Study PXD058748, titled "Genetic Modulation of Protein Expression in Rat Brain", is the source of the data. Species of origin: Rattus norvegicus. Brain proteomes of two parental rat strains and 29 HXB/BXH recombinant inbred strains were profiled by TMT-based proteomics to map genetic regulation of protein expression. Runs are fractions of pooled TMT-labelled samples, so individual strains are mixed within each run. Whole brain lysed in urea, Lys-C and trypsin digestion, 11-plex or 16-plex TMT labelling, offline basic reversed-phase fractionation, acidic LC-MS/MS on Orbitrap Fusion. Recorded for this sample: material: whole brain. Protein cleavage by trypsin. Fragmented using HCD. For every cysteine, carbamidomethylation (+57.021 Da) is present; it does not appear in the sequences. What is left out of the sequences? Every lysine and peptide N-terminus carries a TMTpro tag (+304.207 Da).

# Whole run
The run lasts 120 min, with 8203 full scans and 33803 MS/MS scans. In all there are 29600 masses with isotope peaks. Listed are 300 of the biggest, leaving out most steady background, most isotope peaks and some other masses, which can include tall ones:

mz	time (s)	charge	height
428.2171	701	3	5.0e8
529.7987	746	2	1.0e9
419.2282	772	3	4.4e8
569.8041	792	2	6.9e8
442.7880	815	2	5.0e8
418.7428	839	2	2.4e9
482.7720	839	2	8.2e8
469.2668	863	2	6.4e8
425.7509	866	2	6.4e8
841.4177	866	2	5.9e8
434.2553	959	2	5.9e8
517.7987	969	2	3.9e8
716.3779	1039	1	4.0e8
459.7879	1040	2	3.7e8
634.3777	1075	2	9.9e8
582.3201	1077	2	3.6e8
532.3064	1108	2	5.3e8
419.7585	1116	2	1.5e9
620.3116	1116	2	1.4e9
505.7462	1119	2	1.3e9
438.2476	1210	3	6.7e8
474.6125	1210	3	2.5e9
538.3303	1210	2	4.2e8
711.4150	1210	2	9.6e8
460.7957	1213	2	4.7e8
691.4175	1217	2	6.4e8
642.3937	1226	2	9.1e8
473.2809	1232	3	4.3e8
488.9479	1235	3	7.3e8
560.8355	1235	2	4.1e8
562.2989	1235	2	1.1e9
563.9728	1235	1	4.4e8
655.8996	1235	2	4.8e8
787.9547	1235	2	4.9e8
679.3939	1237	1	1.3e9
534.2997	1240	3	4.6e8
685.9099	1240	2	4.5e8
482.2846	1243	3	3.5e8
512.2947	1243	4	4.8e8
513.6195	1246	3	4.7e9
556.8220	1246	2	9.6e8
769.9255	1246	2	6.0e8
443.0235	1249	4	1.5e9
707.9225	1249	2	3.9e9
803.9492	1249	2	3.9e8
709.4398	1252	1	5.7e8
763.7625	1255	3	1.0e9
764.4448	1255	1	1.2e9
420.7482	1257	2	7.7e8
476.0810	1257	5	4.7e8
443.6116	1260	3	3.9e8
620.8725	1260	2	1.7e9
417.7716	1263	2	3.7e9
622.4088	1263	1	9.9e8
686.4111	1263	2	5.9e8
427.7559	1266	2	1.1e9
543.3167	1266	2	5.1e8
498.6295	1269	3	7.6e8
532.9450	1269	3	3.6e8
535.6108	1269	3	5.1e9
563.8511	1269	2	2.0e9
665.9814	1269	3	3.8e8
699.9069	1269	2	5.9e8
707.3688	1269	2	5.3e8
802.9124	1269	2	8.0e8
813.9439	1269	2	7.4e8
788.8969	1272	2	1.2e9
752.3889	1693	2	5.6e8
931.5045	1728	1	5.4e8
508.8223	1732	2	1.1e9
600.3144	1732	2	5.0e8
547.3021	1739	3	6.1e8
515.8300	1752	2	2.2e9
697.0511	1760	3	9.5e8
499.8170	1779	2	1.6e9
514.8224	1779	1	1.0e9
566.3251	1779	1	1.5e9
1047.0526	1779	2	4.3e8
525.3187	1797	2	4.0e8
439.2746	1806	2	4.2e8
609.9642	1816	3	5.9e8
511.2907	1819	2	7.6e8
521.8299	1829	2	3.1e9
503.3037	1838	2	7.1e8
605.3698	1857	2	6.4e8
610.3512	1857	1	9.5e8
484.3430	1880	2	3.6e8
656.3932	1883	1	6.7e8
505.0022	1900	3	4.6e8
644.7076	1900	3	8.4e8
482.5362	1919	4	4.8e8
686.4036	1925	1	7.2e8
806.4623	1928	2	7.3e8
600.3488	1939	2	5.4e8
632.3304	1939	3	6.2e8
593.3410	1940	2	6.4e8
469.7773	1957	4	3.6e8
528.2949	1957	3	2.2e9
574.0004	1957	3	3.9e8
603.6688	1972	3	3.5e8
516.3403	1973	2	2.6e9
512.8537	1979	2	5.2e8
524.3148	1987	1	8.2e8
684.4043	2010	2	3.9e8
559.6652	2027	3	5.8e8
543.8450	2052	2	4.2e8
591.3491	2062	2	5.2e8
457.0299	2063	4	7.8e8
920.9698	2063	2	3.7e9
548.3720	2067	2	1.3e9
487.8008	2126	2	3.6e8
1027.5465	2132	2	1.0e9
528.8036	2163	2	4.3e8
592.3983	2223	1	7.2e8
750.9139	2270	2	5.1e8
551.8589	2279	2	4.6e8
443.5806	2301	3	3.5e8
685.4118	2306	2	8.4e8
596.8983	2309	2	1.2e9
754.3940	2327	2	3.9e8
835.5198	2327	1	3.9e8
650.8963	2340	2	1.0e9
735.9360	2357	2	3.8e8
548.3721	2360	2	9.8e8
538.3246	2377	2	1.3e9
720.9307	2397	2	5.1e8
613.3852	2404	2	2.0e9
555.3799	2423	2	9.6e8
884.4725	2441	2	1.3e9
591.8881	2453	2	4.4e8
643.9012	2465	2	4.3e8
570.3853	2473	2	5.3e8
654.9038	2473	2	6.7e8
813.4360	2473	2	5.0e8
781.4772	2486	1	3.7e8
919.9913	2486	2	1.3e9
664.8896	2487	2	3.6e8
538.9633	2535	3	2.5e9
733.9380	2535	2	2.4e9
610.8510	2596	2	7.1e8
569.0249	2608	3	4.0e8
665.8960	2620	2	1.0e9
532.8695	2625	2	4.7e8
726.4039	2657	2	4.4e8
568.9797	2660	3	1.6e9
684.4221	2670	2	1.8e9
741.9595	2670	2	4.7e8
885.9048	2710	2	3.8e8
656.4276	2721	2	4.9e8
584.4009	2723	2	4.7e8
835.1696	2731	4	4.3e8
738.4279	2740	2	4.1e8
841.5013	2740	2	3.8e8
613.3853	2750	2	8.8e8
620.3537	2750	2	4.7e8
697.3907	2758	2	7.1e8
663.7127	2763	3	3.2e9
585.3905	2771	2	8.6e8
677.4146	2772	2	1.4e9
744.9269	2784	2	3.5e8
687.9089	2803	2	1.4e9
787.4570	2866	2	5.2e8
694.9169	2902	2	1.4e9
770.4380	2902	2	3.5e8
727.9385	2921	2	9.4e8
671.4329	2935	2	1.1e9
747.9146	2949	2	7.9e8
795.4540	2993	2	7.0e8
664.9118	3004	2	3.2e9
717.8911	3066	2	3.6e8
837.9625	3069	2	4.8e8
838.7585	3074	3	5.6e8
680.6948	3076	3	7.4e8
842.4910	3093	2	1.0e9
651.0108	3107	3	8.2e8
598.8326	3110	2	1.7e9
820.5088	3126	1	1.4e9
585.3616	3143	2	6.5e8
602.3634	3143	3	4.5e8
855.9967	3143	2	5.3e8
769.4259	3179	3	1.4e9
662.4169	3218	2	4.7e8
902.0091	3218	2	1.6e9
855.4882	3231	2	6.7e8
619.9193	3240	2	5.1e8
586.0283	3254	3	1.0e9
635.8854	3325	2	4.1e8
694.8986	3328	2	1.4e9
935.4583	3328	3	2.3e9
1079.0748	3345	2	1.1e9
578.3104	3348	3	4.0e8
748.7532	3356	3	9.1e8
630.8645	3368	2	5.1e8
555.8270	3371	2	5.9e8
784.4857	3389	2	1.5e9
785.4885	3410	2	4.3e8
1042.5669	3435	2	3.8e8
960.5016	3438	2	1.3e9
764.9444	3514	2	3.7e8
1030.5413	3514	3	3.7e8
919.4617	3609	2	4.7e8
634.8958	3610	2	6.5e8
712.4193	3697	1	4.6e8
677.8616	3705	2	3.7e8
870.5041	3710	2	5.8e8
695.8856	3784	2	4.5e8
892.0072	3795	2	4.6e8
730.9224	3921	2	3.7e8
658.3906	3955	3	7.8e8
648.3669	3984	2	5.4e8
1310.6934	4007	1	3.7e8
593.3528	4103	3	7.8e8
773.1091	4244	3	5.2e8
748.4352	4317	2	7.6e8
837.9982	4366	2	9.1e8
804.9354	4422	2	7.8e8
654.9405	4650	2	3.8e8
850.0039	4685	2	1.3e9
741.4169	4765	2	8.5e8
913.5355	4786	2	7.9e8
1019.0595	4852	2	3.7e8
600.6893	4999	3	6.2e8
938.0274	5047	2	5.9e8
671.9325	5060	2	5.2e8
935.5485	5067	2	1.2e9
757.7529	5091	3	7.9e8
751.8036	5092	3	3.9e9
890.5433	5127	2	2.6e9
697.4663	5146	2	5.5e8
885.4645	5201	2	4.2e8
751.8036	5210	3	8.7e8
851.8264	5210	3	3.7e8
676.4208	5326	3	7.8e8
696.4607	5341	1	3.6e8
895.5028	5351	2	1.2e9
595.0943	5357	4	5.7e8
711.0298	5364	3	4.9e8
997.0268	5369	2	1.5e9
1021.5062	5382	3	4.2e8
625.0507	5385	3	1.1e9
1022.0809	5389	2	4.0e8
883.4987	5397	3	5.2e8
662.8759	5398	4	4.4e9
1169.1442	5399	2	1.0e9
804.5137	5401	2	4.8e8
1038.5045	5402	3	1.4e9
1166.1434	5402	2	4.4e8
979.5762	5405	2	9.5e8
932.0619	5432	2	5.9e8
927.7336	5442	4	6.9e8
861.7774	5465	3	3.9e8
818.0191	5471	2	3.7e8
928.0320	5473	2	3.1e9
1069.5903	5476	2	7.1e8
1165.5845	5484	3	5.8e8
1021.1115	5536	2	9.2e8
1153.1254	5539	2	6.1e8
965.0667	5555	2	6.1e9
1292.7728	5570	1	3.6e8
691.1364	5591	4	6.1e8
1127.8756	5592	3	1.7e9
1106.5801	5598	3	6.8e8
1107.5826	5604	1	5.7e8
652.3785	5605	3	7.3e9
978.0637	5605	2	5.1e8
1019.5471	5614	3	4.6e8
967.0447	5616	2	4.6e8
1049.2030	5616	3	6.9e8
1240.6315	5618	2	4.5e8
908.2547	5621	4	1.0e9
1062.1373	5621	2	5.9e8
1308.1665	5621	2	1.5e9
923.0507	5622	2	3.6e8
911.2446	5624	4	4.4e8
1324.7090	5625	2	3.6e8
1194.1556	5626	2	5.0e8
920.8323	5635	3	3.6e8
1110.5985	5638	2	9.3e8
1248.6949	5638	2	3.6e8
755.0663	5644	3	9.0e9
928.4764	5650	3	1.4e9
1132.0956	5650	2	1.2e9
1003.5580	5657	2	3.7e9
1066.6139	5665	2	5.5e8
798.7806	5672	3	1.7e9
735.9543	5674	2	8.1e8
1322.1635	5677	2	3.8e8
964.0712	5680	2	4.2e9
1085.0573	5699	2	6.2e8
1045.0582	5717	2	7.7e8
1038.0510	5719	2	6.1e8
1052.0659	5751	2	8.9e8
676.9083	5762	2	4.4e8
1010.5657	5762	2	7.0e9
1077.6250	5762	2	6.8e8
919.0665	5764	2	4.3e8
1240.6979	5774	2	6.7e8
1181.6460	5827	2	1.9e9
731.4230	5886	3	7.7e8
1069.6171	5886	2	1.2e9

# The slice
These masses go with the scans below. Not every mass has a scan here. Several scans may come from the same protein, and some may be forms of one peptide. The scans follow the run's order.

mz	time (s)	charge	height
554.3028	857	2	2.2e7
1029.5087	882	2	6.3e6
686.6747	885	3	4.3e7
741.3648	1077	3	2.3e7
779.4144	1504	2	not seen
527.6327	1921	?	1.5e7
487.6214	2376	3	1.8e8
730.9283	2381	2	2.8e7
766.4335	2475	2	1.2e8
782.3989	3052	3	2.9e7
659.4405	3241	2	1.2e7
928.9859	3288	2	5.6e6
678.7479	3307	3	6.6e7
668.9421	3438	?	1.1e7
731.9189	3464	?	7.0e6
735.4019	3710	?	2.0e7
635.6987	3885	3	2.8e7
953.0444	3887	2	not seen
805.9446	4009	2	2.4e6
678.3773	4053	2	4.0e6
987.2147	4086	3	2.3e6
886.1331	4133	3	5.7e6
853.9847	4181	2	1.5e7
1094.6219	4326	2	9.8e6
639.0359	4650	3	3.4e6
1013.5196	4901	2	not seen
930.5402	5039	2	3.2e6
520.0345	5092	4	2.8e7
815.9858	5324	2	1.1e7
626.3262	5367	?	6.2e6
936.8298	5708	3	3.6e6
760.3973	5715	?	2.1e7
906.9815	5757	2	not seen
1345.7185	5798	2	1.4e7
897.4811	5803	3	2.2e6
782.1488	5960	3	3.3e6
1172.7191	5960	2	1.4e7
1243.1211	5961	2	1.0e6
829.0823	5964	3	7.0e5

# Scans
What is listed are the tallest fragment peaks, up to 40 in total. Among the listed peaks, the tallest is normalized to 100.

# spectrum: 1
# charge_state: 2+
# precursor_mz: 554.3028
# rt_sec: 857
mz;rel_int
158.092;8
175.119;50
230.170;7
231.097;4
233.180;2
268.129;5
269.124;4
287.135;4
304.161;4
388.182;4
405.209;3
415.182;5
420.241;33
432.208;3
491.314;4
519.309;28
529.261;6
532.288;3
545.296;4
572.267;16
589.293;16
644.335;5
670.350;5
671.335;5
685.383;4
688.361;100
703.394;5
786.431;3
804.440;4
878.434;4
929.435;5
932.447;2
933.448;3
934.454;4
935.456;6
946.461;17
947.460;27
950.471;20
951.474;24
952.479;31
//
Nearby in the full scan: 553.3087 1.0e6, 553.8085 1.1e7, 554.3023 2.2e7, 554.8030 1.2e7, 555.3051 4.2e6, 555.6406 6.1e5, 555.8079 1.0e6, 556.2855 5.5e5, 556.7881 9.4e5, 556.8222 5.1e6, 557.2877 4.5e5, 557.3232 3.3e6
Suggested sequence: DVPSTER
Probability: 99%
Assigned peaks: 158.09 -> y1-NH3, 175.12 -> y1, 231.10 -> int TE, 287.14 -> y2-NH3, 304.16 -> y2, 388.18 -> y3-NH3, 405.21 -> y3, 415.18 -> int PSTE, 420.24 -> b1, 491.31 -> a2, 519.31 -> b2, 545.30 -> precursor-H2O++, 572.27 -> y5-NH3, 589.29 -> y5, 670.35 -> y6-H2O, 671.34 -> y6-NH3, 685.38 -> b4-H2O, 688.36 -> y6, 703.39 -> b4, 786.43 -> b5-H2O, 804.44 -> b5

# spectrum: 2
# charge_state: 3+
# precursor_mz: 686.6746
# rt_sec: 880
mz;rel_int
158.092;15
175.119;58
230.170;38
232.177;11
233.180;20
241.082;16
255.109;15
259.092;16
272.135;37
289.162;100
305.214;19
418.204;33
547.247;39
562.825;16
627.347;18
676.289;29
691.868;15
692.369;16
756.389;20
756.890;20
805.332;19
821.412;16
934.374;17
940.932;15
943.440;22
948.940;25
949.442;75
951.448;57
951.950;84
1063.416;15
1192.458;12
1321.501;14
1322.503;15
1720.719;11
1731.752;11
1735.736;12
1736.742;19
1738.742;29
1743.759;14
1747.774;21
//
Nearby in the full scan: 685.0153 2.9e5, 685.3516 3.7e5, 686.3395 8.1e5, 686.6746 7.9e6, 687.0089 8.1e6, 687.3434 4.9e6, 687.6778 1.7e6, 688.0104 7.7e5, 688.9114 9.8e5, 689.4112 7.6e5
Suggested sequence: KEEEEEEEENR
Probability: 99%
Assigned peaks: 158.09 -> y1-NH3, 175.12 -> y1, 241.08 -> int EE-H2O, 259.09 -> int EE, 272.14 -> y2-NH3, 289.16 -> y2, 305.21 -> cleaved tag, 418.20 -> y3, 547.25 -> y4, 562.83 -> b4++, 627.35 -> b5++, 676.29 -> y5, 691.87 -> b6++, 692.37 -> b6++ isotope, 756.39 -> b7++, 756.89 -> b7++ isotope, 805.33 -> y6, 934.37 -> y7, 1063.42 -> y8, 1192.46 -> y9, 1321.50 -> y10, 1322.50 -> y10 isotope

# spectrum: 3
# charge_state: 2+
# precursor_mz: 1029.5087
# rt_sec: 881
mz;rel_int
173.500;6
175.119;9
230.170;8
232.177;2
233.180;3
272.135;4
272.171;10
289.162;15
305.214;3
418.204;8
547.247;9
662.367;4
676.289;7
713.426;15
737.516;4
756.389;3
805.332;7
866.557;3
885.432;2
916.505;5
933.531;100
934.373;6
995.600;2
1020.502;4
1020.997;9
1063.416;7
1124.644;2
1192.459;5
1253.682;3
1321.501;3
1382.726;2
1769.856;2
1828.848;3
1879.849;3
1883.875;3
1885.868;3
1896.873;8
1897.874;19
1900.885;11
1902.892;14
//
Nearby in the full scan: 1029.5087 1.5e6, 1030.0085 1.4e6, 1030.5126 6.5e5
The same neutral mass as scan 2, at another charge and at about the same time. The peaks in common include scan 2's y3, y4, y5, y6, y7, y8, y9 and y10.
Suggested sequence: KEEEEEEEENR
Probability: 99%
Assigned peaks: 175.12 -> y1, 272.14 -> y2-NH3, 289.16 -> y2, 305.21 -> cleaved tag, 418.20 -> y3, 547.25 -> y4, 676.29 -> y5, 737.52 -> b1, 756.39 -> b7++, 805.33 -> y6, 866.56 -> b2, 885.43 -> b9++, 934.37 -> y7, 995.60 -> b3, 1020.50 -> precursor-H2O++, 1021.00 -> precursor-NH3++, 1063.42 -> y8, 1124.64 -> b4, 1192.46 -> y9, 1253.68 -> b5, 1321.50 -> y10, 1382.73 -> b6, 1769.86 -> b9

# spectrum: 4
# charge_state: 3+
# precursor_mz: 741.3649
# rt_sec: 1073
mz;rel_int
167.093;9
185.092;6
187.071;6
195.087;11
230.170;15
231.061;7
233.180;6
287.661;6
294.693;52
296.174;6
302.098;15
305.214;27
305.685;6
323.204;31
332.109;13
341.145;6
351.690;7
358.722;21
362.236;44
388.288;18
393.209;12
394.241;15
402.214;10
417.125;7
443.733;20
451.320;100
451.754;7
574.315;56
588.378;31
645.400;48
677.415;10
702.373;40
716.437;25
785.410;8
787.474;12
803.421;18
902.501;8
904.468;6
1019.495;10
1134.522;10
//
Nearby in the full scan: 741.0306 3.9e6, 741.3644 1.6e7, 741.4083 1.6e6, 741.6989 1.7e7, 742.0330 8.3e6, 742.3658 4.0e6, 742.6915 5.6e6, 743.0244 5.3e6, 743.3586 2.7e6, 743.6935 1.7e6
Suggested sequence: GPDQTTDDADDAAGHK
Probability: 99%
Assigned peaks: 167.09 -> int GH-CO, 187.07 -> int DA, 195.09 -> int GH, 231.06 -> int DD, 294.69 -> y2++, 302.10 -> int DDA, 305.21 -> cleaved tag, 323.20 -> y3++, 332.11 -> int TDD, 341.15 -> int PDQ, 358.72 -> y4++, 362.24 -> b1, 394.24 -> y5++, 417.13 -> int DDAD, 451.32 -> y1, 451.75 -> y6++, 574.32 -> b3, 588.38 -> y2, 645.40 -> y3, 702.37 -> b4, 716.44 -> y4, 785.41 -> b5-H2O, 787.47 -> y5, 803.42 -> b5, 902.50 -> y6, 904.47 -> b6, 1019.50 -> b7, 1134.52 -> b8

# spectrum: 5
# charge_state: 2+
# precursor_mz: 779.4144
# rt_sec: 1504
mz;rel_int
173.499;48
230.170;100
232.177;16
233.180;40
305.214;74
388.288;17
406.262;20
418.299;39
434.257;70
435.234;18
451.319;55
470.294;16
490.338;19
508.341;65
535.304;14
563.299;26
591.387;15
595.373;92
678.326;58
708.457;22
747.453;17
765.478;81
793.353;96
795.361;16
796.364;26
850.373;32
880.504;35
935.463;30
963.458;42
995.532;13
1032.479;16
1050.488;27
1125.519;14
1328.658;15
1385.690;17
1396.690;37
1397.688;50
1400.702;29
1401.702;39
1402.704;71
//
Suggested sequence: EEDDGLSGK
Probability: 99%
Assigned peaks: 305.21 -> cleaved tag, 406.26 -> a1, 434.26 -> b1, 451.32 -> y1, 508.34 -> y2, 535.30 -> a2, 563.30 -> b2, 595.37 -> y3, 678.33 -> b3, 708.46 -> y4, 765.48 -> y5, 793.35 -> b4, 850.37 -> b5, 880.50 -> y6, 935.46 -> a6, 963.46 -> b6, 995.53 -> y7, 1032.48 -> b7-H2O, 1050.49 -> b7

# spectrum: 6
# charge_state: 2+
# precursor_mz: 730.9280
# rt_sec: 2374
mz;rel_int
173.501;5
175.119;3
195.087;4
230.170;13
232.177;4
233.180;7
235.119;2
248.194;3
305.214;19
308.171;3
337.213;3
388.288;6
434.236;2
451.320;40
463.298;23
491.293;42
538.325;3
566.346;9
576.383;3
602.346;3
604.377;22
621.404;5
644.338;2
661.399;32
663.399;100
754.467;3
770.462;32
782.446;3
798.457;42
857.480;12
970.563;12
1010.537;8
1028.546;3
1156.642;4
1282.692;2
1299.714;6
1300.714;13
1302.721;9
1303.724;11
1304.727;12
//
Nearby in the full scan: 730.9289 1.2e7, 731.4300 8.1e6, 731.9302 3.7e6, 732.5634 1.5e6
Suggested sequence: WLGHPDK
Probability: 99%
Assigned peaks: 195.09 -> int GH, 235.12 -> int HP, 305.21 -> cleaved tag, 308.17 -> int LGH, 451.32 -> y1, 463.30 -> a1, 491.29 -> b1, 566.35 -> y2, 576.38 -> a2, 604.38 -> b2, 661.40 -> b3, 663.40 -> y3, 770.46 -> a4, 782.45 -> y4-H2O, 798.46 -> b4, 857.48 -> y5, 970.56 -> y6, 1010.54 -> b6

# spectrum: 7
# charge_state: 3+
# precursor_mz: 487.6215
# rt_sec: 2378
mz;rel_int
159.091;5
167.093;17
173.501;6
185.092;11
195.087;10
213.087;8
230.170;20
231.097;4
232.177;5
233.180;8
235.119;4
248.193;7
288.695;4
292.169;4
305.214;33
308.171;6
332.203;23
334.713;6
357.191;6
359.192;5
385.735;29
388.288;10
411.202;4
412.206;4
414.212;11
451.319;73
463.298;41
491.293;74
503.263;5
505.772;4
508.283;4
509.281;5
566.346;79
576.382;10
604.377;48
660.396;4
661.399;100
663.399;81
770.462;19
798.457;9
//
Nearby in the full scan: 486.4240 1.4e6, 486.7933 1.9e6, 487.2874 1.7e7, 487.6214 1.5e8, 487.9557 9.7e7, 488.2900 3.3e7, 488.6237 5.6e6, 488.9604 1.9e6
The same neutral mass as scan 6, in a different charge state and at about the same time. Shared peaks include scan 6's b1, b2, b3, b4, y1, y2 and y3.
Suggested sequence: WLGHPDK
Probability: 99%
Assigned peaks: 159.09 -> imm(W), 167.09 -> int GH-CO, 185.09 -> int PD-CO, 195.09 -> int GH, 213.09 -> int PD, 235.12 -> int HP, 305.21 -> cleaved tag, 308.17 -> int LGH, 332.20 -> y3++, 451.32 -> y1, 463.30 -> a1, 491.29 -> b1, 505.77 -> b6++, 566.35 -> y2, 576.38 -> a2, 604.38 -> b2, 661.40 -> b3, 663.40 -> y3, 770.46 -> a4, 798.46 -> b4

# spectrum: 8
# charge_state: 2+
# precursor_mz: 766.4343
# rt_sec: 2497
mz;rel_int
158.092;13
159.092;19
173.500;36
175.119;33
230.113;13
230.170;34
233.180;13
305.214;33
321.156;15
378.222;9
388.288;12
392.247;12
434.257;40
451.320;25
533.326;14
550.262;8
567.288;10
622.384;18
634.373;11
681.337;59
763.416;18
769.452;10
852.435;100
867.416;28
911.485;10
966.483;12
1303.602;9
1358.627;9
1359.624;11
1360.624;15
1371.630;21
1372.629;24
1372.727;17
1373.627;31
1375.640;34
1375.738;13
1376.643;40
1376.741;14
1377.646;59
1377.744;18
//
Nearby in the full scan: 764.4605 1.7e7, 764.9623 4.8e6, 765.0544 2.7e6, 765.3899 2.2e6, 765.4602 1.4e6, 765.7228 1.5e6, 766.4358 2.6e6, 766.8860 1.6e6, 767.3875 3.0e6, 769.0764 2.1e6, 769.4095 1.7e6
Suggested sequence: EVTEFGNK
Probability: 90%
Assigned peaks: 305.21 -> cleaved tag, 434.26 -> b1, 451.32 -> y1, 533.33 -> b2, 622.38 -> y3, 634.37 -> b3, 763.42 -> b4, 769.45 -> y4

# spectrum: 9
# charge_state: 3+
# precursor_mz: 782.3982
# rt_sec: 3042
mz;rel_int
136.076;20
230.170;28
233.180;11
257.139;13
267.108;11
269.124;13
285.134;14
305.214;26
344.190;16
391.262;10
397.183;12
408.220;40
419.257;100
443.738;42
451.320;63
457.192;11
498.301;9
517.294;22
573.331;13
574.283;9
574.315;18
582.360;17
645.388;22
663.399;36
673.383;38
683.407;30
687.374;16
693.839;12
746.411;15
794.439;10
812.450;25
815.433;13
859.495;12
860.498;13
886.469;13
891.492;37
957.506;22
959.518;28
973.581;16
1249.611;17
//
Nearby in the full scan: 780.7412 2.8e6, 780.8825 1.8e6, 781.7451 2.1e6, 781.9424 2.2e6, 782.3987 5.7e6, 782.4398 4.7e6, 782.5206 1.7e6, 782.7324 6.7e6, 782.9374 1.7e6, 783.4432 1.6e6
Suggested sequence: NPGNQAAYEHFETMK
Probability: 99%
Assigned peaks: 136.08 -> imm(Y), 257.14 -> int HF-CO, 267.11 -> int EH, 269.12 -> int PGN, 285.13 -> int HF, 305.21 -> cleaved tag, 391.26 -> a1, 397.18 -> int PGNQ, 419.26 -> b1, 451.32 -> y1, 498.30 -> b2-H2O, 573.33 -> b3, 582.36 -> y2, 683.41 -> y3, 687.37 -> b4, 693.84 -> b10++, 794.44 -> y4-H2O, 812.45 -> y4, 815.43 -> b5, 886.47 -> b6, 957.51 -> b7, 959.52 -> y5, 1249.61 -> b9

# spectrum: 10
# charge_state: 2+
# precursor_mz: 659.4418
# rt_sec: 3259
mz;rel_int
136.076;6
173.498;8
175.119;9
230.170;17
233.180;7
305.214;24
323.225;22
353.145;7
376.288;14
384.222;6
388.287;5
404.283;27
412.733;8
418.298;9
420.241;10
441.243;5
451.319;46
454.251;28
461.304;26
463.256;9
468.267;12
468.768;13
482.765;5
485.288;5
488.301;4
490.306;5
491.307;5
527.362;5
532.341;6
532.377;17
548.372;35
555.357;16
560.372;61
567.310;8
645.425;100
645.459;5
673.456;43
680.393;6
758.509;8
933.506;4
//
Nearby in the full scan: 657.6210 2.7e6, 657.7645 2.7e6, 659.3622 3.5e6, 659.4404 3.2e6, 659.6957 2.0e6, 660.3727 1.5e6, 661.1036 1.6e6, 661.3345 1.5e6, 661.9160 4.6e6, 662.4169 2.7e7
Suggested sequence: VGVIPPK
Probability: 99%
Assigned peaks: 305.21 -> cleaved tag, 376.29 -> a1, 404.28 -> b1, 451.32 -> y1, 461.30 -> b2, 532.38 -> a3, 548.37 -> y2, 560.37 -> b3, 645.43 -> y3, 645.46 -> a4, 673.46 -> b4, 758.51 -> y4

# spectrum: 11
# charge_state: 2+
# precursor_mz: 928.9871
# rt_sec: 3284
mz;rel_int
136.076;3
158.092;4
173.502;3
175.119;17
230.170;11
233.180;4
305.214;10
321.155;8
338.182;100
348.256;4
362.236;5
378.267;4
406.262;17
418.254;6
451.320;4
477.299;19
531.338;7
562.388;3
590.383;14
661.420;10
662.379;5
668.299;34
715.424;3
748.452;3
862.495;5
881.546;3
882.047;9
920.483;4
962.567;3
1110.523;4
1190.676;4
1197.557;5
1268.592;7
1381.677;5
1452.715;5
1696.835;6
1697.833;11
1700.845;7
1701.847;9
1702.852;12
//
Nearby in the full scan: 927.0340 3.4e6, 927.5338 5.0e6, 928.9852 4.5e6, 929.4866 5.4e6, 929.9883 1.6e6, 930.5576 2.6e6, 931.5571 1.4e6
Suggested sequence: TALASGGVLDASGDYR
Probability: 99%
Assigned peaks: 136.08 -> imm(Y), 158.09 -> y1-NH3, 175.12 -> y1, 305.21 -> cleaved tag, 321.16 -> y2-NH3, 338.18 -> y2, 378.27 -> a1, 406.26 -> b1, 477.30 -> b2, 562.39 -> a3, 590.38 -> b3, 661.42 -> b4, 668.30 -> y6, 748.45 -> b5, 862.50 -> b7

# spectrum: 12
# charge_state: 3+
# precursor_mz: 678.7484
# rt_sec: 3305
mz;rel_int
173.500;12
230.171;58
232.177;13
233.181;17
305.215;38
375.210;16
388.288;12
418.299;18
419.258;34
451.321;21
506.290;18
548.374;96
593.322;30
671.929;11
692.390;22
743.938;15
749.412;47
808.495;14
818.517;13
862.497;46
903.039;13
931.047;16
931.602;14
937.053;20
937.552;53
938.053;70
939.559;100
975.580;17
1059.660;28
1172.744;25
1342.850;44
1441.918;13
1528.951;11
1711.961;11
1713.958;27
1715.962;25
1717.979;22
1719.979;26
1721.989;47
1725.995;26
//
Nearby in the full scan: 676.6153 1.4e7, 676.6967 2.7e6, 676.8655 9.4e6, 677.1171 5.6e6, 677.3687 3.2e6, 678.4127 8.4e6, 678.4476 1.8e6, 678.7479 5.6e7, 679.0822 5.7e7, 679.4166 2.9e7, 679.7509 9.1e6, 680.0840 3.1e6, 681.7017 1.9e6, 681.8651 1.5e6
Suggested sequence: NSSVGLIQLNRPK
Probability: 99%
Assigned peaks: 305.22 -> cleaved tag, 419.26 -> b1, 451.32 -> y1, 506.29 -> b2, 548.37 -> y2, 593.32 -> b3, 671.93 -> y9++, 692.39 -> b4, 743.94 -> b11++, 749.41 -> b5, 808.50 -> y12++, 818.52 -> y4, 862.50 -> b6, 931.60 -> y5, 975.58 -> b7, 1059.66 -> y6, 1172.74 -> y7, 1342.85 -> y9, 1441.92 -> y10, 1528.95 -> y11

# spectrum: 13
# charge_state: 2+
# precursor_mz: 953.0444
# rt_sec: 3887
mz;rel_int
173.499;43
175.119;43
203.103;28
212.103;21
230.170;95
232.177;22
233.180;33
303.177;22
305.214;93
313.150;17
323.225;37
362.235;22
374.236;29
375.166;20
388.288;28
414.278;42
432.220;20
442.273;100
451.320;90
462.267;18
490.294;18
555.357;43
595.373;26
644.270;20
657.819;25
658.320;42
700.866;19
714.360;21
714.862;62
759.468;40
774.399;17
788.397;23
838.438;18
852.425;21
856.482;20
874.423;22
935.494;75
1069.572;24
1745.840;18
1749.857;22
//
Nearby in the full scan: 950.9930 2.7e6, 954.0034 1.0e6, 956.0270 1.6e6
Suggested sequence: HLWNVDLQGSK
Probability: 99%
Assigned peaks: 305.21 -> cleaved tag, 414.28 -> a1, 442.27 -> b1, 451.32 -> y1, 555.36 -> b2, 595.37 -> y3, 1069.57 -> b6

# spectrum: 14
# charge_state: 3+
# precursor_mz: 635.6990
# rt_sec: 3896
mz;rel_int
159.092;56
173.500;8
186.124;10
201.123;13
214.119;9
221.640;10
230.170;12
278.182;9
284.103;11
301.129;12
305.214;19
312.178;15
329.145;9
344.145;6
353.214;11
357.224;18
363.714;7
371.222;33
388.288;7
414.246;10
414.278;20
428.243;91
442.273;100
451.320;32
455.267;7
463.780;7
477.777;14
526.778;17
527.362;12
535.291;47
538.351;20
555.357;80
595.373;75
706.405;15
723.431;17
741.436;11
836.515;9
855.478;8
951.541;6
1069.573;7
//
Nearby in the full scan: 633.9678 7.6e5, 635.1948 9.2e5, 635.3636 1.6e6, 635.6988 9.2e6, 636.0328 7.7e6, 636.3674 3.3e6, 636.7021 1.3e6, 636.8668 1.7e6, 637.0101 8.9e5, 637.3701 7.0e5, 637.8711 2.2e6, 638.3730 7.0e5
Same neutral mass as scan 13, in a different charge state and at about the same time. The peaks in common include that scan's b1, b2, b6, y1 and y3.
Suggested sequence: HLWNVDLQGSK
Probability: 99%
Assigned peaks: 159.09 -> imm(W), 186.12 -> int NV-CO, 214.12 -> int NV, 221.64 -> b1++, 278.18 -> b2++, 301.13 -> int WN, 305.21 -> cleaved tag, 329.15 -> int NVD, 353.21 -> y4-H2O++, 371.22 -> b3++, 414.28 -> a1, 428.24 -> b4++, 442.27 -> b1, 451.32 -> y1, 477.78 -> b5++, 526.78 -> b6-NH3++, 527.36 -> a2, 535.29 -> b6++, 538.35 -> y2, 555.36 -> b2, 595.37 -> y3, 706.41 -> y4-NH3, 723.43 -> y4, 741.44 -> b3, 836.52 -> y5, 855.48 -> b4, 951.54 -> y6, 1069.57 -> b6

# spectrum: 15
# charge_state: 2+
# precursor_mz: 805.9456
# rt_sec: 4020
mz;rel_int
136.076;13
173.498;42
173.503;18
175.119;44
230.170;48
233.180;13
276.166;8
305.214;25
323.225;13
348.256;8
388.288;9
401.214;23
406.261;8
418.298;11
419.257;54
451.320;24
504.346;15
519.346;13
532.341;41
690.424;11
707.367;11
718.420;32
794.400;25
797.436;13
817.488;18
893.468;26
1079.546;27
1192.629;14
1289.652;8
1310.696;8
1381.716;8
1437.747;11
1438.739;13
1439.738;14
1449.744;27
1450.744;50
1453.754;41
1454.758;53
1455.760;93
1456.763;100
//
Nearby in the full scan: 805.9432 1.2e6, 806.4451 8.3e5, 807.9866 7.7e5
Suggested sequence: NLWVSGLSSSTR
Probability: 99%
Assigned peaks: 175.12 -> y1, 276.17 -> y2, 305.21 -> cleaved tag, 419.26 -> b1, 504.35 -> a2, 532.34 -> b2, 690.42 -> a3, 707.37 -> y7, 718.42 -> b3, 794.40 -> y8, 797.44 -> precursor-NH3++, 817.49 -> b4, 893.47 -> y9, 1079.55 -> y10, 1192.63 -> y11

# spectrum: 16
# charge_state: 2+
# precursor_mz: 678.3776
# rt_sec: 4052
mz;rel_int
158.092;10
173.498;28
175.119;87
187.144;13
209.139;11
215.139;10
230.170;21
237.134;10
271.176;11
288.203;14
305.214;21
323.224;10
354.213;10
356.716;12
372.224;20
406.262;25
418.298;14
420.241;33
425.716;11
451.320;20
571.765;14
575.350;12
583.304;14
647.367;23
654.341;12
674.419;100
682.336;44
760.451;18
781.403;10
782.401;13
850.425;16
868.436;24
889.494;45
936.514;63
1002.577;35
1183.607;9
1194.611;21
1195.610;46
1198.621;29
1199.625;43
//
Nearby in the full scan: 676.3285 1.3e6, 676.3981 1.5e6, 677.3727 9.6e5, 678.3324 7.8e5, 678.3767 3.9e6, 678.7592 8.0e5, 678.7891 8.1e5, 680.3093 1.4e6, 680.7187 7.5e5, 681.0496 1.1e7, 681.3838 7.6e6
Suggested sequence: DFDVSVTLR
Probability: 99%
Assigned peaks: 158.09 -> y1-NH3, 175.12 -> y1, 187.14 -> int TL-CO, 215.14 -> int TL, 271.18 -> y2-NH3, 288.20 -> y2, 305.21 -> cleaved tag, 372.22 -> y3-NH3, 420.24 -> b1, 575.35 -> y5, 654.34 -> a3, 674.42 -> y6, 682.34 -> b3, 781.40 -> b4, 850.43 -> b5-H2O, 868.44 -> b5, 936.51 -> y8

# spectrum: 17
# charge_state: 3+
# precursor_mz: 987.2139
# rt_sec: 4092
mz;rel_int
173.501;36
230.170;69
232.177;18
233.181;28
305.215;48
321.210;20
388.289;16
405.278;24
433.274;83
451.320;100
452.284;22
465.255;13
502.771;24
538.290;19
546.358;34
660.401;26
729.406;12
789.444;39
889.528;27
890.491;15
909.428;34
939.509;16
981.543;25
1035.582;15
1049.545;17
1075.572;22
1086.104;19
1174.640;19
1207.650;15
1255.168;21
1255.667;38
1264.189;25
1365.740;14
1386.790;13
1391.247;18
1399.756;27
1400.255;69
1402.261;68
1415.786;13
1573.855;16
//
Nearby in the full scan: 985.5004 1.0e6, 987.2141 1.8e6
Suggested sequence: QLNETGGAVLVSAPIRPEEQDK
Probability: 99%
Assigned peaks: 305.22 -> cleaved tag, 405.28 -> a1, 433.27 -> b1, 451.32 -> y1, 546.36 -> b2, 660.40 -> b3, 789.44 -> b4, 890.49 -> b5, 981.54 -> precursor-NH3+++, 1035.58 -> y17++, 1049.55 -> y6, 1075.57 -> b8, 1086.10 -> y18++, 1174.64 -> b9, 1207.65 -> y20++, 1255.17 -> b21++, 1255.67 -> y21-NH3++, 1264.19 -> y21++, 1386.79 -> b11, 1415.79 -> y9, 1573.86 -> y11

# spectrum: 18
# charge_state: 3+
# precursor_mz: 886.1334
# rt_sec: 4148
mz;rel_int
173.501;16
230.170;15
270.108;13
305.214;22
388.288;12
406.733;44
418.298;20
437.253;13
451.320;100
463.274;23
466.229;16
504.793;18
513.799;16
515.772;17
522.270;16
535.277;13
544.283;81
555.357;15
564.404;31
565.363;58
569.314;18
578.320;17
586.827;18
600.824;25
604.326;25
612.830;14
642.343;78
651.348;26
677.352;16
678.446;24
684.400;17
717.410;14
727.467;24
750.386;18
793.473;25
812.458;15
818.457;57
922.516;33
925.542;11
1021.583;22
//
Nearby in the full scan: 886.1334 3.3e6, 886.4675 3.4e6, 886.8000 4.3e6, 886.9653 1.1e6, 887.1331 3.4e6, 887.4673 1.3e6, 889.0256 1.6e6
Suggested sequence: LHEQLTESEQAAQCYIK
Probability: 99%
Assigned peaks: 305.21 -> cleaved tag, 406.73 -> b4++, 418.30 -> b1, 451.32 -> y1, 463.27 -> b5++, 504.79 -> b6-H2O++, 513.80 -> b6++, 555.36 -> b2, 564.40 -> y2, 569.31 -> b7-H2O++, 578.32 -> b7++, 612.83 -> b8-H2O++, 677.35 -> b9-H2O++, 684.40 -> b3, 727.47 -> y3, 750.39 -> b10++, 812.46 -> b4, 925.54 -> b5

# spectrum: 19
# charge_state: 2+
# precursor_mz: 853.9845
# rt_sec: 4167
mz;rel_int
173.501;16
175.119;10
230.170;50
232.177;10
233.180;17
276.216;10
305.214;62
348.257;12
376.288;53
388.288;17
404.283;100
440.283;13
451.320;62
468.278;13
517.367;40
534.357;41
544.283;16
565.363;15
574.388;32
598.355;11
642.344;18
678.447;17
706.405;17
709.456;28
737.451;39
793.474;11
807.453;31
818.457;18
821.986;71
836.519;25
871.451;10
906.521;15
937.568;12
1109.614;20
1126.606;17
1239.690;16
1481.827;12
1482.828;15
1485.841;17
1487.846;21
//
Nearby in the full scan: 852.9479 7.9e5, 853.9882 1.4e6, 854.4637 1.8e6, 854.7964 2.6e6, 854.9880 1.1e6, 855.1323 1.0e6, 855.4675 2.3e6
Suggested sequence: VLGYVTGDM[+15.9949]K
Probability: 99%
Assigned peaks: 305.21 -> cleaved tag, 376.29 -> a1, 404.28 -> b1, 451.32 -> y1, 517.37 -> b2, 534.36 -> y2-CH4SO, 574.39 -> b3, 598.36 -> y2, 706.41 -> y4-CH4SO, 709.46 -> a4, 737.45 -> b4, 807.45 -> y5-CH4SO, 821.99 -> precursor-CH4SO++, 836.52 -> b5, 871.45 -> y5, 906.52 -> y6-CH4SO, 937.57 -> b6, 1109.61 -> b8, 1126.61 -> y8-CH4SO, 1239.69 -> y9-CH4SO

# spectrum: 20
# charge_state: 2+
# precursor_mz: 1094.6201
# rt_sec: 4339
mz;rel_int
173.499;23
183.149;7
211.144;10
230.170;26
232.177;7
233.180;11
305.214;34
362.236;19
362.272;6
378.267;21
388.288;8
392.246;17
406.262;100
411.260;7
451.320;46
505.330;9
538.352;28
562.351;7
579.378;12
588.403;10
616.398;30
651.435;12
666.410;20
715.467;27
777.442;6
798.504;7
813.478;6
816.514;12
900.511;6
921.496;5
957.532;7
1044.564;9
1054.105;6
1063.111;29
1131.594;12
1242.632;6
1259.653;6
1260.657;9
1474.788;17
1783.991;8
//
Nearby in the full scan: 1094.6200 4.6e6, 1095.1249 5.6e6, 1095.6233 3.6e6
Suggested sequence: TPLVTIQSSGSFSQK
Probability: 90%
Assigned peaks: 183.15 -> int PL-CO, 211.14 -> int PL, 305.21 -> cleaved tag, 378.27 -> a1, 406.26 -> b1, 411.26 -> int PLVT, 451.32 -> y1, 562.35 -> y2-NH3, 579.38 -> y2, 588.40 -> a3, 616.40 -> b3, 666.41 -> y3, 715.47 -> b4, 798.50 -> b5-H2O, 813.48 -> y4, 816.51 -> b5, 900.51 -> y5, 957.53 -> y6, 1044.56 -> y7, 1131.59 -> y8, 1242.63 -> y9-NH3, 1259.65 -> y9, 1260.66 -> y9 isotope

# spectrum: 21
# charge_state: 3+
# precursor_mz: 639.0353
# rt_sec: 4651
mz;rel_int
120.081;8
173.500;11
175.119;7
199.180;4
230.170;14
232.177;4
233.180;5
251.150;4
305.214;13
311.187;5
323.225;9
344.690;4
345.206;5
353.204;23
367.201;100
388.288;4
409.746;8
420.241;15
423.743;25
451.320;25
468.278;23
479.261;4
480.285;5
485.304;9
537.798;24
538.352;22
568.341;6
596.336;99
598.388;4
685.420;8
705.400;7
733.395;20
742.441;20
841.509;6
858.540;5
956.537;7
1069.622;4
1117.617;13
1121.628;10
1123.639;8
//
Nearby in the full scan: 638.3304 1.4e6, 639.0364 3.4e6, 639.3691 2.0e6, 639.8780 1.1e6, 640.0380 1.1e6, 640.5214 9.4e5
Suggested sequence: YQHLIDVGFSK
Probability: 99%
Assigned peaks: 120.08 -> imm(F), 251.15 -> int HL, 305.21 -> cleaved tag, 367.20 -> b3++, 423.74 -> b4++, 451.32 -> y1, 468.28 -> b1, 479.26 -> int HLID, 480.29 -> b5++, 537.80 -> b6++, 538.35 -> y2, 568.34 -> a2, 596.34 -> b2, 685.42 -> y3, 705.40 -> a3, 733.40 -> b3, 742.44 -> y4, 841.51 -> y5, 956.54 -> y6, 1069.62 -> y7

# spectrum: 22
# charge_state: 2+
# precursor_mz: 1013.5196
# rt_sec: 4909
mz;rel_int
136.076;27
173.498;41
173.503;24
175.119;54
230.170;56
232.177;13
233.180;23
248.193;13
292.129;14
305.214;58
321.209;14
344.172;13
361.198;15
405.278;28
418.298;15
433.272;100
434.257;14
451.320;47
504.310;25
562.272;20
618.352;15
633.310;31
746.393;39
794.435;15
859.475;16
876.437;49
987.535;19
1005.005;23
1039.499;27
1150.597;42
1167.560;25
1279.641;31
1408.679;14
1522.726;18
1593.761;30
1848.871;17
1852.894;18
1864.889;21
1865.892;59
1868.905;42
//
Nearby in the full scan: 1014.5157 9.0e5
Suggested sequence: QANEEYQILANSWR
Probability: 99%
Assigned peaks: 136.08 -> imm(Y), 175.12 -> y1, 292.13 -> int YQ, 305.21 -> cleaved tag, 344.17 -> y2-NH3, 361.20 -> y2, 405.28 -> a1, 433.27 -> b1, 504.31 -> b2, 562.27 -> y4, 618.35 -> b3, 633.31 -> y5, 746.39 -> y6, 859.48 -> y7, 876.44 -> b5, 987.54 -> y8, 1005.01 -> precursor-NH3++, 1039.50 -> b6, 1150.60 -> y9, 1167.56 -> b7, 1279.64 -> y10, 1408.68 -> y11, 1522.73 -> y12, 1593.76 -> y13

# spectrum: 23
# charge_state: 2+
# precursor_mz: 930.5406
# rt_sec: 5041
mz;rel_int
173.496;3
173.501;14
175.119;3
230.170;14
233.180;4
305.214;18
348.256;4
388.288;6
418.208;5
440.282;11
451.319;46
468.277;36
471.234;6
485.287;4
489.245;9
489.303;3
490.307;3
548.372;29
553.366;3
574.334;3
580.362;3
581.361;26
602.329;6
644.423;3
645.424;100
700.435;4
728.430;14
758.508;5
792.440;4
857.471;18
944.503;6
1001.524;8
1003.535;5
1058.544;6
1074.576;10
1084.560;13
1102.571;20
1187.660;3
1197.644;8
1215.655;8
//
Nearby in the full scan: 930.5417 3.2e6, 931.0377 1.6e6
Suggested sequence: YLFESGTLPPK
Probability: 99%
Assigned peaks: 305.21 -> cleaved tag, 440.28 -> a1, 451.32 -> y1, 468.28 -> b1, 548.37 -> y2, 553.37 -> a2, 581.36 -> b2, 645.42 -> y3, 700.44 -> a3, 728.43 -> b3, 758.51 -> y4, 857.47 -> b4, 944.50 -> b5, 1001.52 -> b6, 1074.58 -> a7, 1084.56 -> b7-H2O, 1102.57 -> b7, 1187.66 -> a8, 1197.64 -> b8-H2O, 1215.66 -> b8

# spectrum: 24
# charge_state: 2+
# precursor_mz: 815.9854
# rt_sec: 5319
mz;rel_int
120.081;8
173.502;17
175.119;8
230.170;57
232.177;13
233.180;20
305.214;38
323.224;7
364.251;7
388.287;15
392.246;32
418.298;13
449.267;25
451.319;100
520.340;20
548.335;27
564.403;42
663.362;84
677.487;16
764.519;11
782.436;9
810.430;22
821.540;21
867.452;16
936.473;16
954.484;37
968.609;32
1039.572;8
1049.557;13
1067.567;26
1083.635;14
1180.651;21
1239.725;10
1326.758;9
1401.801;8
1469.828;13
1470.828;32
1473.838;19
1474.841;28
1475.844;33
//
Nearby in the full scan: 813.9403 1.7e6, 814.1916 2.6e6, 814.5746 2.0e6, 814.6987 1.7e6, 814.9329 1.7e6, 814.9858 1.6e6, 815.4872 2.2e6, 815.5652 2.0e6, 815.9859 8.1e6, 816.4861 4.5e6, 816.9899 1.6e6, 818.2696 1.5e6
Suggested sequence: SGVDFGSLLK
Probability: 99%
Assigned peaks: 120.08 -> imm(F), 305.21 -> cleaved tag, 364.25 -> a1, 392.25 -> b1, 449.27 -> b2, 451.32 -> y1, 520.34 -> a3, 548.34 -> b3, 564.40 -> y2, 663.36 -> b4, 677.49 -> y3, 764.52 -> y4, 782.44 -> a5, 810.43 -> b5, 821.54 -> y5, 867.45 -> b6, 936.47 -> b7-H2O, 954.48 -> b7, 968.61 -> y6, 1039.57 -> a8, 1049.56 -> b8-H2O, 1067.57 -> b8, 1083.64 -> y7, 1180.65 -> b9, 1239.73 -> y9

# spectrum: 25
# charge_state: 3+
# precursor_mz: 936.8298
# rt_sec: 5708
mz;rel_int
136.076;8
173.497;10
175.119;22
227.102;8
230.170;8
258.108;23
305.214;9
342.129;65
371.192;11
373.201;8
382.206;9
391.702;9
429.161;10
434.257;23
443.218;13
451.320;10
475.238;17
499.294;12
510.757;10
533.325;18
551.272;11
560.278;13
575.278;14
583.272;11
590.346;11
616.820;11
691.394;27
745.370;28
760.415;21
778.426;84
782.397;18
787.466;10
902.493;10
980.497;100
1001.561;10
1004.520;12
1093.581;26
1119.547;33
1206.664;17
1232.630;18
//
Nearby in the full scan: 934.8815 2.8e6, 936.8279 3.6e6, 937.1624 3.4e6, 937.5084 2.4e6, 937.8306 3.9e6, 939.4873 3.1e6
Suggested sequence: EVGTSPEDLQELLLPTPLEMHR
Probability: 99%
Assigned peaks: 175.12 -> y1, 227.10 -> int PE, 258.11 -> int QE, 305.21 -> cleaved tag, 342.13 -> int PED, 371.19 -> int LQE, 391.70 -> y6++, 429.16 -> int SPED, 434.26 -> b1, 443.22 -> y3, 533.33 -> b2, 583.27 -> int PEDLQ, 590.35 -> b3, 691.39 -> b4, 760.42 -> b5-H2O, 778.43 -> b5, 782.40 -> y6, 980.50 -> y8, 1004.52 -> b7, 1093.58 -> y9, 1119.55 -> b8, 1206.66 -> y10, 1232.63 -> b9

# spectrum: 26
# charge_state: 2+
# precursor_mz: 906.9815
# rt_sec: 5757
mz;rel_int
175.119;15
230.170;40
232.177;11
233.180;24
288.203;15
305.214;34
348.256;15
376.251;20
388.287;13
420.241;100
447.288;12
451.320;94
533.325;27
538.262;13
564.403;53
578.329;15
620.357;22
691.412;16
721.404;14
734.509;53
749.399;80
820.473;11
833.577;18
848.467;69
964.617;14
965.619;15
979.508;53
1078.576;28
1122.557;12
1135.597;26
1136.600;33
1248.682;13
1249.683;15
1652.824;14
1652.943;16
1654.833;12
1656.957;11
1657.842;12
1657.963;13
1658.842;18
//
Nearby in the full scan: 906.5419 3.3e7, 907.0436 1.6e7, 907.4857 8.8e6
Suggested sequence: AAMIWIVGEYAER
Probability: 90%
Assigned peaks: 175.12 -> y1, 305.21 -> cleaved tag, 348.26 -> a1, 376.25 -> b1, 447.29 -> b2, 538.26 -> y4, 578.33 -> b3, 691.41 -> b4, 1122.56 -> y9

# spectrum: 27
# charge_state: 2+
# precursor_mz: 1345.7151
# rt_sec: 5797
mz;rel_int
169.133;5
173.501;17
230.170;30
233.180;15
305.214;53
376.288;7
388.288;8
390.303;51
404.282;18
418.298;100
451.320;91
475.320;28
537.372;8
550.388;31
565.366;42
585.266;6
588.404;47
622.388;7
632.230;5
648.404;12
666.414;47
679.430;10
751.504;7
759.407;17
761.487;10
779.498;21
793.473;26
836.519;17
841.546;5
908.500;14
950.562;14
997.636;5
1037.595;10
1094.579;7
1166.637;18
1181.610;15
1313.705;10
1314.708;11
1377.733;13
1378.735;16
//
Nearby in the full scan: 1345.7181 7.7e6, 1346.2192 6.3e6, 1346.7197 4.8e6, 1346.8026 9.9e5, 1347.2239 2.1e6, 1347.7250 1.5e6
Suggested sequence: IFTLGNSEFPVSWDNEVK
Probability: 99%
Assigned peaks: 305.21 -> cleaved tag, 390.30 -> a1, 418.30 -> b1, 451.32 -> y1, 537.37 -> a2, 550.39 -> y2, 565.37 -> b2, 585.27 -> int PVSWD, 648.40 -> b3-H2O, 666.41 -> b3, 679.43 -> y3, 751.50 -> a4, 761.49 -> b4-H2O, 779.50 -> b4, 793.47 -> y4, 836.52 -> b5, 908.50 -> y5, 950.56 -> b6, 1037.60 -> b7, 1094.58 -> y6, 1166.64 -> b8, 1181.61 -> y7, 1313.71 -> b9, 1314.71 -> b9 isotope, 1377.73 -> y9, 1378.74 -> y9 isotope

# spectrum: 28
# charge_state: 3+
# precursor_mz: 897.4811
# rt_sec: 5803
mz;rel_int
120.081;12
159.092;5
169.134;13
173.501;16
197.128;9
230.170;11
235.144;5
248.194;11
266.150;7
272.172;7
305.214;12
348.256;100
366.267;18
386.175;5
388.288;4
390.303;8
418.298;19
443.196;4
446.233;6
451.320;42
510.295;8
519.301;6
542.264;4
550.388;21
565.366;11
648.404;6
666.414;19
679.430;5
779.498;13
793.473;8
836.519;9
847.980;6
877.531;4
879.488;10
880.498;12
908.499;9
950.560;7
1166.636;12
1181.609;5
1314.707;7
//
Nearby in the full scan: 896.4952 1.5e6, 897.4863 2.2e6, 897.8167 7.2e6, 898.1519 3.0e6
The same neutral mass as scan 27, at another charge and at about the same time. Recurring here: scan 27's b6, b8, y1, y2, y3, y4, y5 and y7.
Suggested sequence: IFTLGNSEFPVSWDNEVK
Probability: 99%
Assigned peaks: 120.08 -> imm(F), 159.09 -> imm(W), 169.13 -> int PV-CO, 197.13 -> int PV, 305.21 -> cleaved tag, 390.30 -> a1, 418.30 -> b1, 451.32 -> y1, 550.39 -> y2, 565.37 -> b2, 648.40 -> b3-H2O, 666.41 -> b3, 679.43 -> y3, 779.50 -> b4, 793.47 -> y4, 836.52 -> b5, 908.50 -> y5, 950.56 -> b6, 1166.64 -> b8, 1181.61 -> y7

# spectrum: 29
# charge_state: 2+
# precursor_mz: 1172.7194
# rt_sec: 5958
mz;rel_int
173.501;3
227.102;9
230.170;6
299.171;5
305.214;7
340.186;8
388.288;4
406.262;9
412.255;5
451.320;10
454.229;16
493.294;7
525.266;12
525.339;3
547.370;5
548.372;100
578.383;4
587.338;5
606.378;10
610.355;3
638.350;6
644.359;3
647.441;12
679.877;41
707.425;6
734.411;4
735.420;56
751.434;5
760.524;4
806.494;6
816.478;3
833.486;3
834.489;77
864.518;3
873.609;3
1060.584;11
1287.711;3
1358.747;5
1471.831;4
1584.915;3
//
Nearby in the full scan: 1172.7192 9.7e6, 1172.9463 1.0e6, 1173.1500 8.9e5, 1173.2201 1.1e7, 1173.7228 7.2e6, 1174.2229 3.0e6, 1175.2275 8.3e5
Suggested sequence: TSLEVPEINALLLVPK
Probability: 99%
Assigned peaks: 227.10 -> int PE, 299.17 -> int INA, 305.21 -> cleaved tag, 340.19 -> int PEI, 406.26 -> b1, 412.26 -> int INAL, 451.32 -> y1, 454.23 -> int PEIN, 493.29 -> b2, 525.27 -> int PEINA, 548.37 -> y2, 578.38 -> a3, 606.38 -> b3, 638.35 -> int PEINAL, 647.44 -> y3, 707.43 -> a4, 735.42 -> b4, 760.52 -> y4, 806.49 -> a5, 816.48 -> b5-H2O, 834.49 -> b5, 873.61 -> y5, 1060.58 -> b7, 1287.71 -> b9, 1358.75 -> b10, 1471.83 -> b11, 1584.92 -> b12

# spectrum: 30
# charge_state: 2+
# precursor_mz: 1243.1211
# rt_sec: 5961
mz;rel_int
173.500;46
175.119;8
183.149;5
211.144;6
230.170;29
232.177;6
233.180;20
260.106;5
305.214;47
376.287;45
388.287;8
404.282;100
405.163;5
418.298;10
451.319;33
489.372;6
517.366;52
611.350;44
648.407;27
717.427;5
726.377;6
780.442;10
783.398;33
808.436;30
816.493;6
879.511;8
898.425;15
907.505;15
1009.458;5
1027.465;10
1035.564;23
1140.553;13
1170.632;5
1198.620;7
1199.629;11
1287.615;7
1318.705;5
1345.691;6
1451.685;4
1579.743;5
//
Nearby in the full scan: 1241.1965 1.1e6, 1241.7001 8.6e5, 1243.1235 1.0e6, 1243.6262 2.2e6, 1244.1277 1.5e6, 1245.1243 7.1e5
Suggested sequence: VLMCVQYFLEDGDCK
Probability: 99%
Assigned peaks: 260.11 -> int CV, 305.21 -> cleaved tag, 376.29 -> a1, 404.28 -> b1, 405.16 -> int LMC, 451.32 -> y1, 489.37 -> a2, 517.37 -> b2, 611.35 -> y2, 648.41 -> b3, 726.38 -> y3, 780.44 -> a4, 783.40 -> y4, 808.44 -> b4, 879.51 -> a5, 898.43 -> y5, 907.51 -> b5, 1009.46 -> y6-H2O, 1027.47 -> y6, 1035.56 -> b6, 1140.55 -> y7, 1170.63 -> a7, 1198.62 -> b7, 1287.62 -> y8, 1345.69 -> b8

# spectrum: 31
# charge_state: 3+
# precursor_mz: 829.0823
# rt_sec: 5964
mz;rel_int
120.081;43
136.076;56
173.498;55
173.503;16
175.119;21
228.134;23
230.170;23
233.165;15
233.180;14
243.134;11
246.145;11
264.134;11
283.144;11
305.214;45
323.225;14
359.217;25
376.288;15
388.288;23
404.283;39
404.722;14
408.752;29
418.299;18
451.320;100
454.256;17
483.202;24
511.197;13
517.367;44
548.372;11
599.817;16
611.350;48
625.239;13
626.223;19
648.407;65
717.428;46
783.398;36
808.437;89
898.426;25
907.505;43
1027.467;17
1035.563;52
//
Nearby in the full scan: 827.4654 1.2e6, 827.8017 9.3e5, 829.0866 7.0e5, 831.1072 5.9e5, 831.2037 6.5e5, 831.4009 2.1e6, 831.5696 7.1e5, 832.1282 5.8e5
Same neutral mass as scan 30, at another charge and at about the same time. The peaks in common include that scan's b4, b5, b6, y1, y2, y4, y5 and y6.
Suggested sequence: VLMCVQYFLEDGDCK
Probability: 99%
Assigned peaks: 120.08 -> imm(F), 136.08 -> imm(Y), 228.13 -> int VQ, 243.13 -> int LE, 305.21 -> cleaved tag, 376.29 -> a1, 404.28 -> b1, 451.32 -> y1, 517.37 -> b2, 611.35 -> y2, 648.41 -> b3, 783.40 -> y4, 808.44 -> b4, 898.43 -> y5, 907.51 -> b5, 1027.47 -> y6, 1035.56 -> b6

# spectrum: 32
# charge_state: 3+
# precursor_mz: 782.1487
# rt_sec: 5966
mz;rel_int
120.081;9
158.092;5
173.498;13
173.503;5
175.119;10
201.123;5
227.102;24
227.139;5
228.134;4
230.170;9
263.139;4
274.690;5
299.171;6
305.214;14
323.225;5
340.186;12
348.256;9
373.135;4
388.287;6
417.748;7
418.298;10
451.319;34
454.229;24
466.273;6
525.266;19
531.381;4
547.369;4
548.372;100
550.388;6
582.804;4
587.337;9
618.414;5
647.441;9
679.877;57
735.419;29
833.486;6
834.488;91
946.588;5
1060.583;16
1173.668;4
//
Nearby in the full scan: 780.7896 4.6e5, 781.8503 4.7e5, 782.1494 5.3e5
The same neutral mass as scan 29, at another charge and at about the same time. Recurring here: scan 29's b4, b5, b7, y1, y2 and y3.
Suggested sequence: TSLEVPEINALLLVPK
Probability: 90%
Assigned peaks: 201.12 -> int SL, 227.10 -> int PE, 228.13 -> int IN, 274.69 -> y2++, 299.17 -> int INA, 305.21 -> cleaved tag, 340.19 -> int PEI, 451.32 -> y1, 454.23 -> int PEIN, 525.27 -> int PEINA, 548.37 -> y2, 647.44 -> y3, 735.42 -> b4, 834.49 -> b5, 1060.58 -> b7, 1173.67 -> b8

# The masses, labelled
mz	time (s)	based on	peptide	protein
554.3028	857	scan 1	DVPSTER	Ubtf
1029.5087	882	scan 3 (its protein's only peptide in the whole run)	KEEEEEEEENR	Fam177a1 (rests on one peptide)
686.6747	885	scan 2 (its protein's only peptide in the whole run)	KEEEEEEEENR	Fam177a1 (rests on one peptide)
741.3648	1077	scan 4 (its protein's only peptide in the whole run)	GPDQTTDDADDAAGHK	Rptor (rests on one peptide)
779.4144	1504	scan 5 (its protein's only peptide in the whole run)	EEDDGLSGK	Rere (rests on one peptide)
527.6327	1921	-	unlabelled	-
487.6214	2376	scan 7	WLGHPDK	Plp1
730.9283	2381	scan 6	WLGHPDK	Plp1
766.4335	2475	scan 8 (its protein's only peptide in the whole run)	EVTEFGNK	Ptges2 (rests on one peptide)
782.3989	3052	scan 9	NPGNQAAYEHFETMK	Vcl
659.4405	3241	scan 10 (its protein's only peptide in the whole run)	VGVIPPK	Usp12 (or a close relative) (rests on one peptide)
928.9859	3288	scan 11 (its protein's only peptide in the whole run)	TALASGGVLDASGDYR	B4gat1 (rests on one peptide)
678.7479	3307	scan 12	NSSVGLIQLNRPK	Echs1
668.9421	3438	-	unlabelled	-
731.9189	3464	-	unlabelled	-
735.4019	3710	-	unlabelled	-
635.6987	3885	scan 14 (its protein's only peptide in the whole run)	HLWNVDLQGSK	Asl (rests on one peptide)
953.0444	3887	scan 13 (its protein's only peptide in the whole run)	HLWNVDLQGSK	Asl (rests on one peptide)
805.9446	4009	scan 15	NLWVSGLSSSTR	Safb2
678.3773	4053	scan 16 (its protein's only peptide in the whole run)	DFDVSVTLR	Itgam (rests on one peptide)
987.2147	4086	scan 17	QLNETGGAVLVSAPIRPEEQDK	Dmd
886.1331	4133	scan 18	LHEQLTESEQAAQCYIK	Cdc23
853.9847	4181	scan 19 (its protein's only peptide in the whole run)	VLGYVTGDM[+15.9949]K	Slc14a1 (rests on one peptide)
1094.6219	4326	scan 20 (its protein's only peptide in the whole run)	TPLVTIQSSGSFSQK	Mug1 (rests on one peptide)
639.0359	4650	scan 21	YQHLIDVGFSK	Cdc23
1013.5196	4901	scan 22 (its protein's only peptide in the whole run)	QANEEYQILANSWR	Tusc3 (rests on one peptide)
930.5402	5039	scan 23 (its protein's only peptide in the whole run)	YLFESGTLPPK	Slc5a7 (rests on one peptide)
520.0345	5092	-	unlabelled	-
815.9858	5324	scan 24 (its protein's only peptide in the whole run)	SGVDFGSLLK	Abcc4 (rests on one peptide)
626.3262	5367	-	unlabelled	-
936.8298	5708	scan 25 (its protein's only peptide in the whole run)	EVGTSPEDLQELLLPTPLEMHR	Grip2 (rests on one peptide)
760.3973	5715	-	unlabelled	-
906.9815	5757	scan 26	AAMIWIVGEYAER	Ap2b1 (or a close relative)
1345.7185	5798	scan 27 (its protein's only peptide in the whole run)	IFTLGNSEFPVSWDNEVK	Setd3 (rests on one peptide)
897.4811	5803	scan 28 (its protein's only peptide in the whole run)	IFTLGNSEFPVSWDNEVK	Setd3 (rests on one peptide)
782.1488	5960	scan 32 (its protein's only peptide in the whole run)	TSLEVPEINALLLVPK	Thoc6 (rests on one peptide)
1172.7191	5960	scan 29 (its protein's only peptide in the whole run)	TSLEVPEINALLLVPK	Thoc6 (rests on one peptide)
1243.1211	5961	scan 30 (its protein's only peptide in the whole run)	VLMCVQYFLEDGDCK	Prkcd (rests on one peptide)
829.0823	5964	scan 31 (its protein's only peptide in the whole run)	VLMCVQYFLEDGDCK	Prkcd (rests on one peptide)

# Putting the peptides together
- Scans 18 and 21: 2 peptides of Cell division cycle 23 (Cdc23, A0A8I6AB31). These scans cover residues 251-261 and 476-492 of its 597 residues.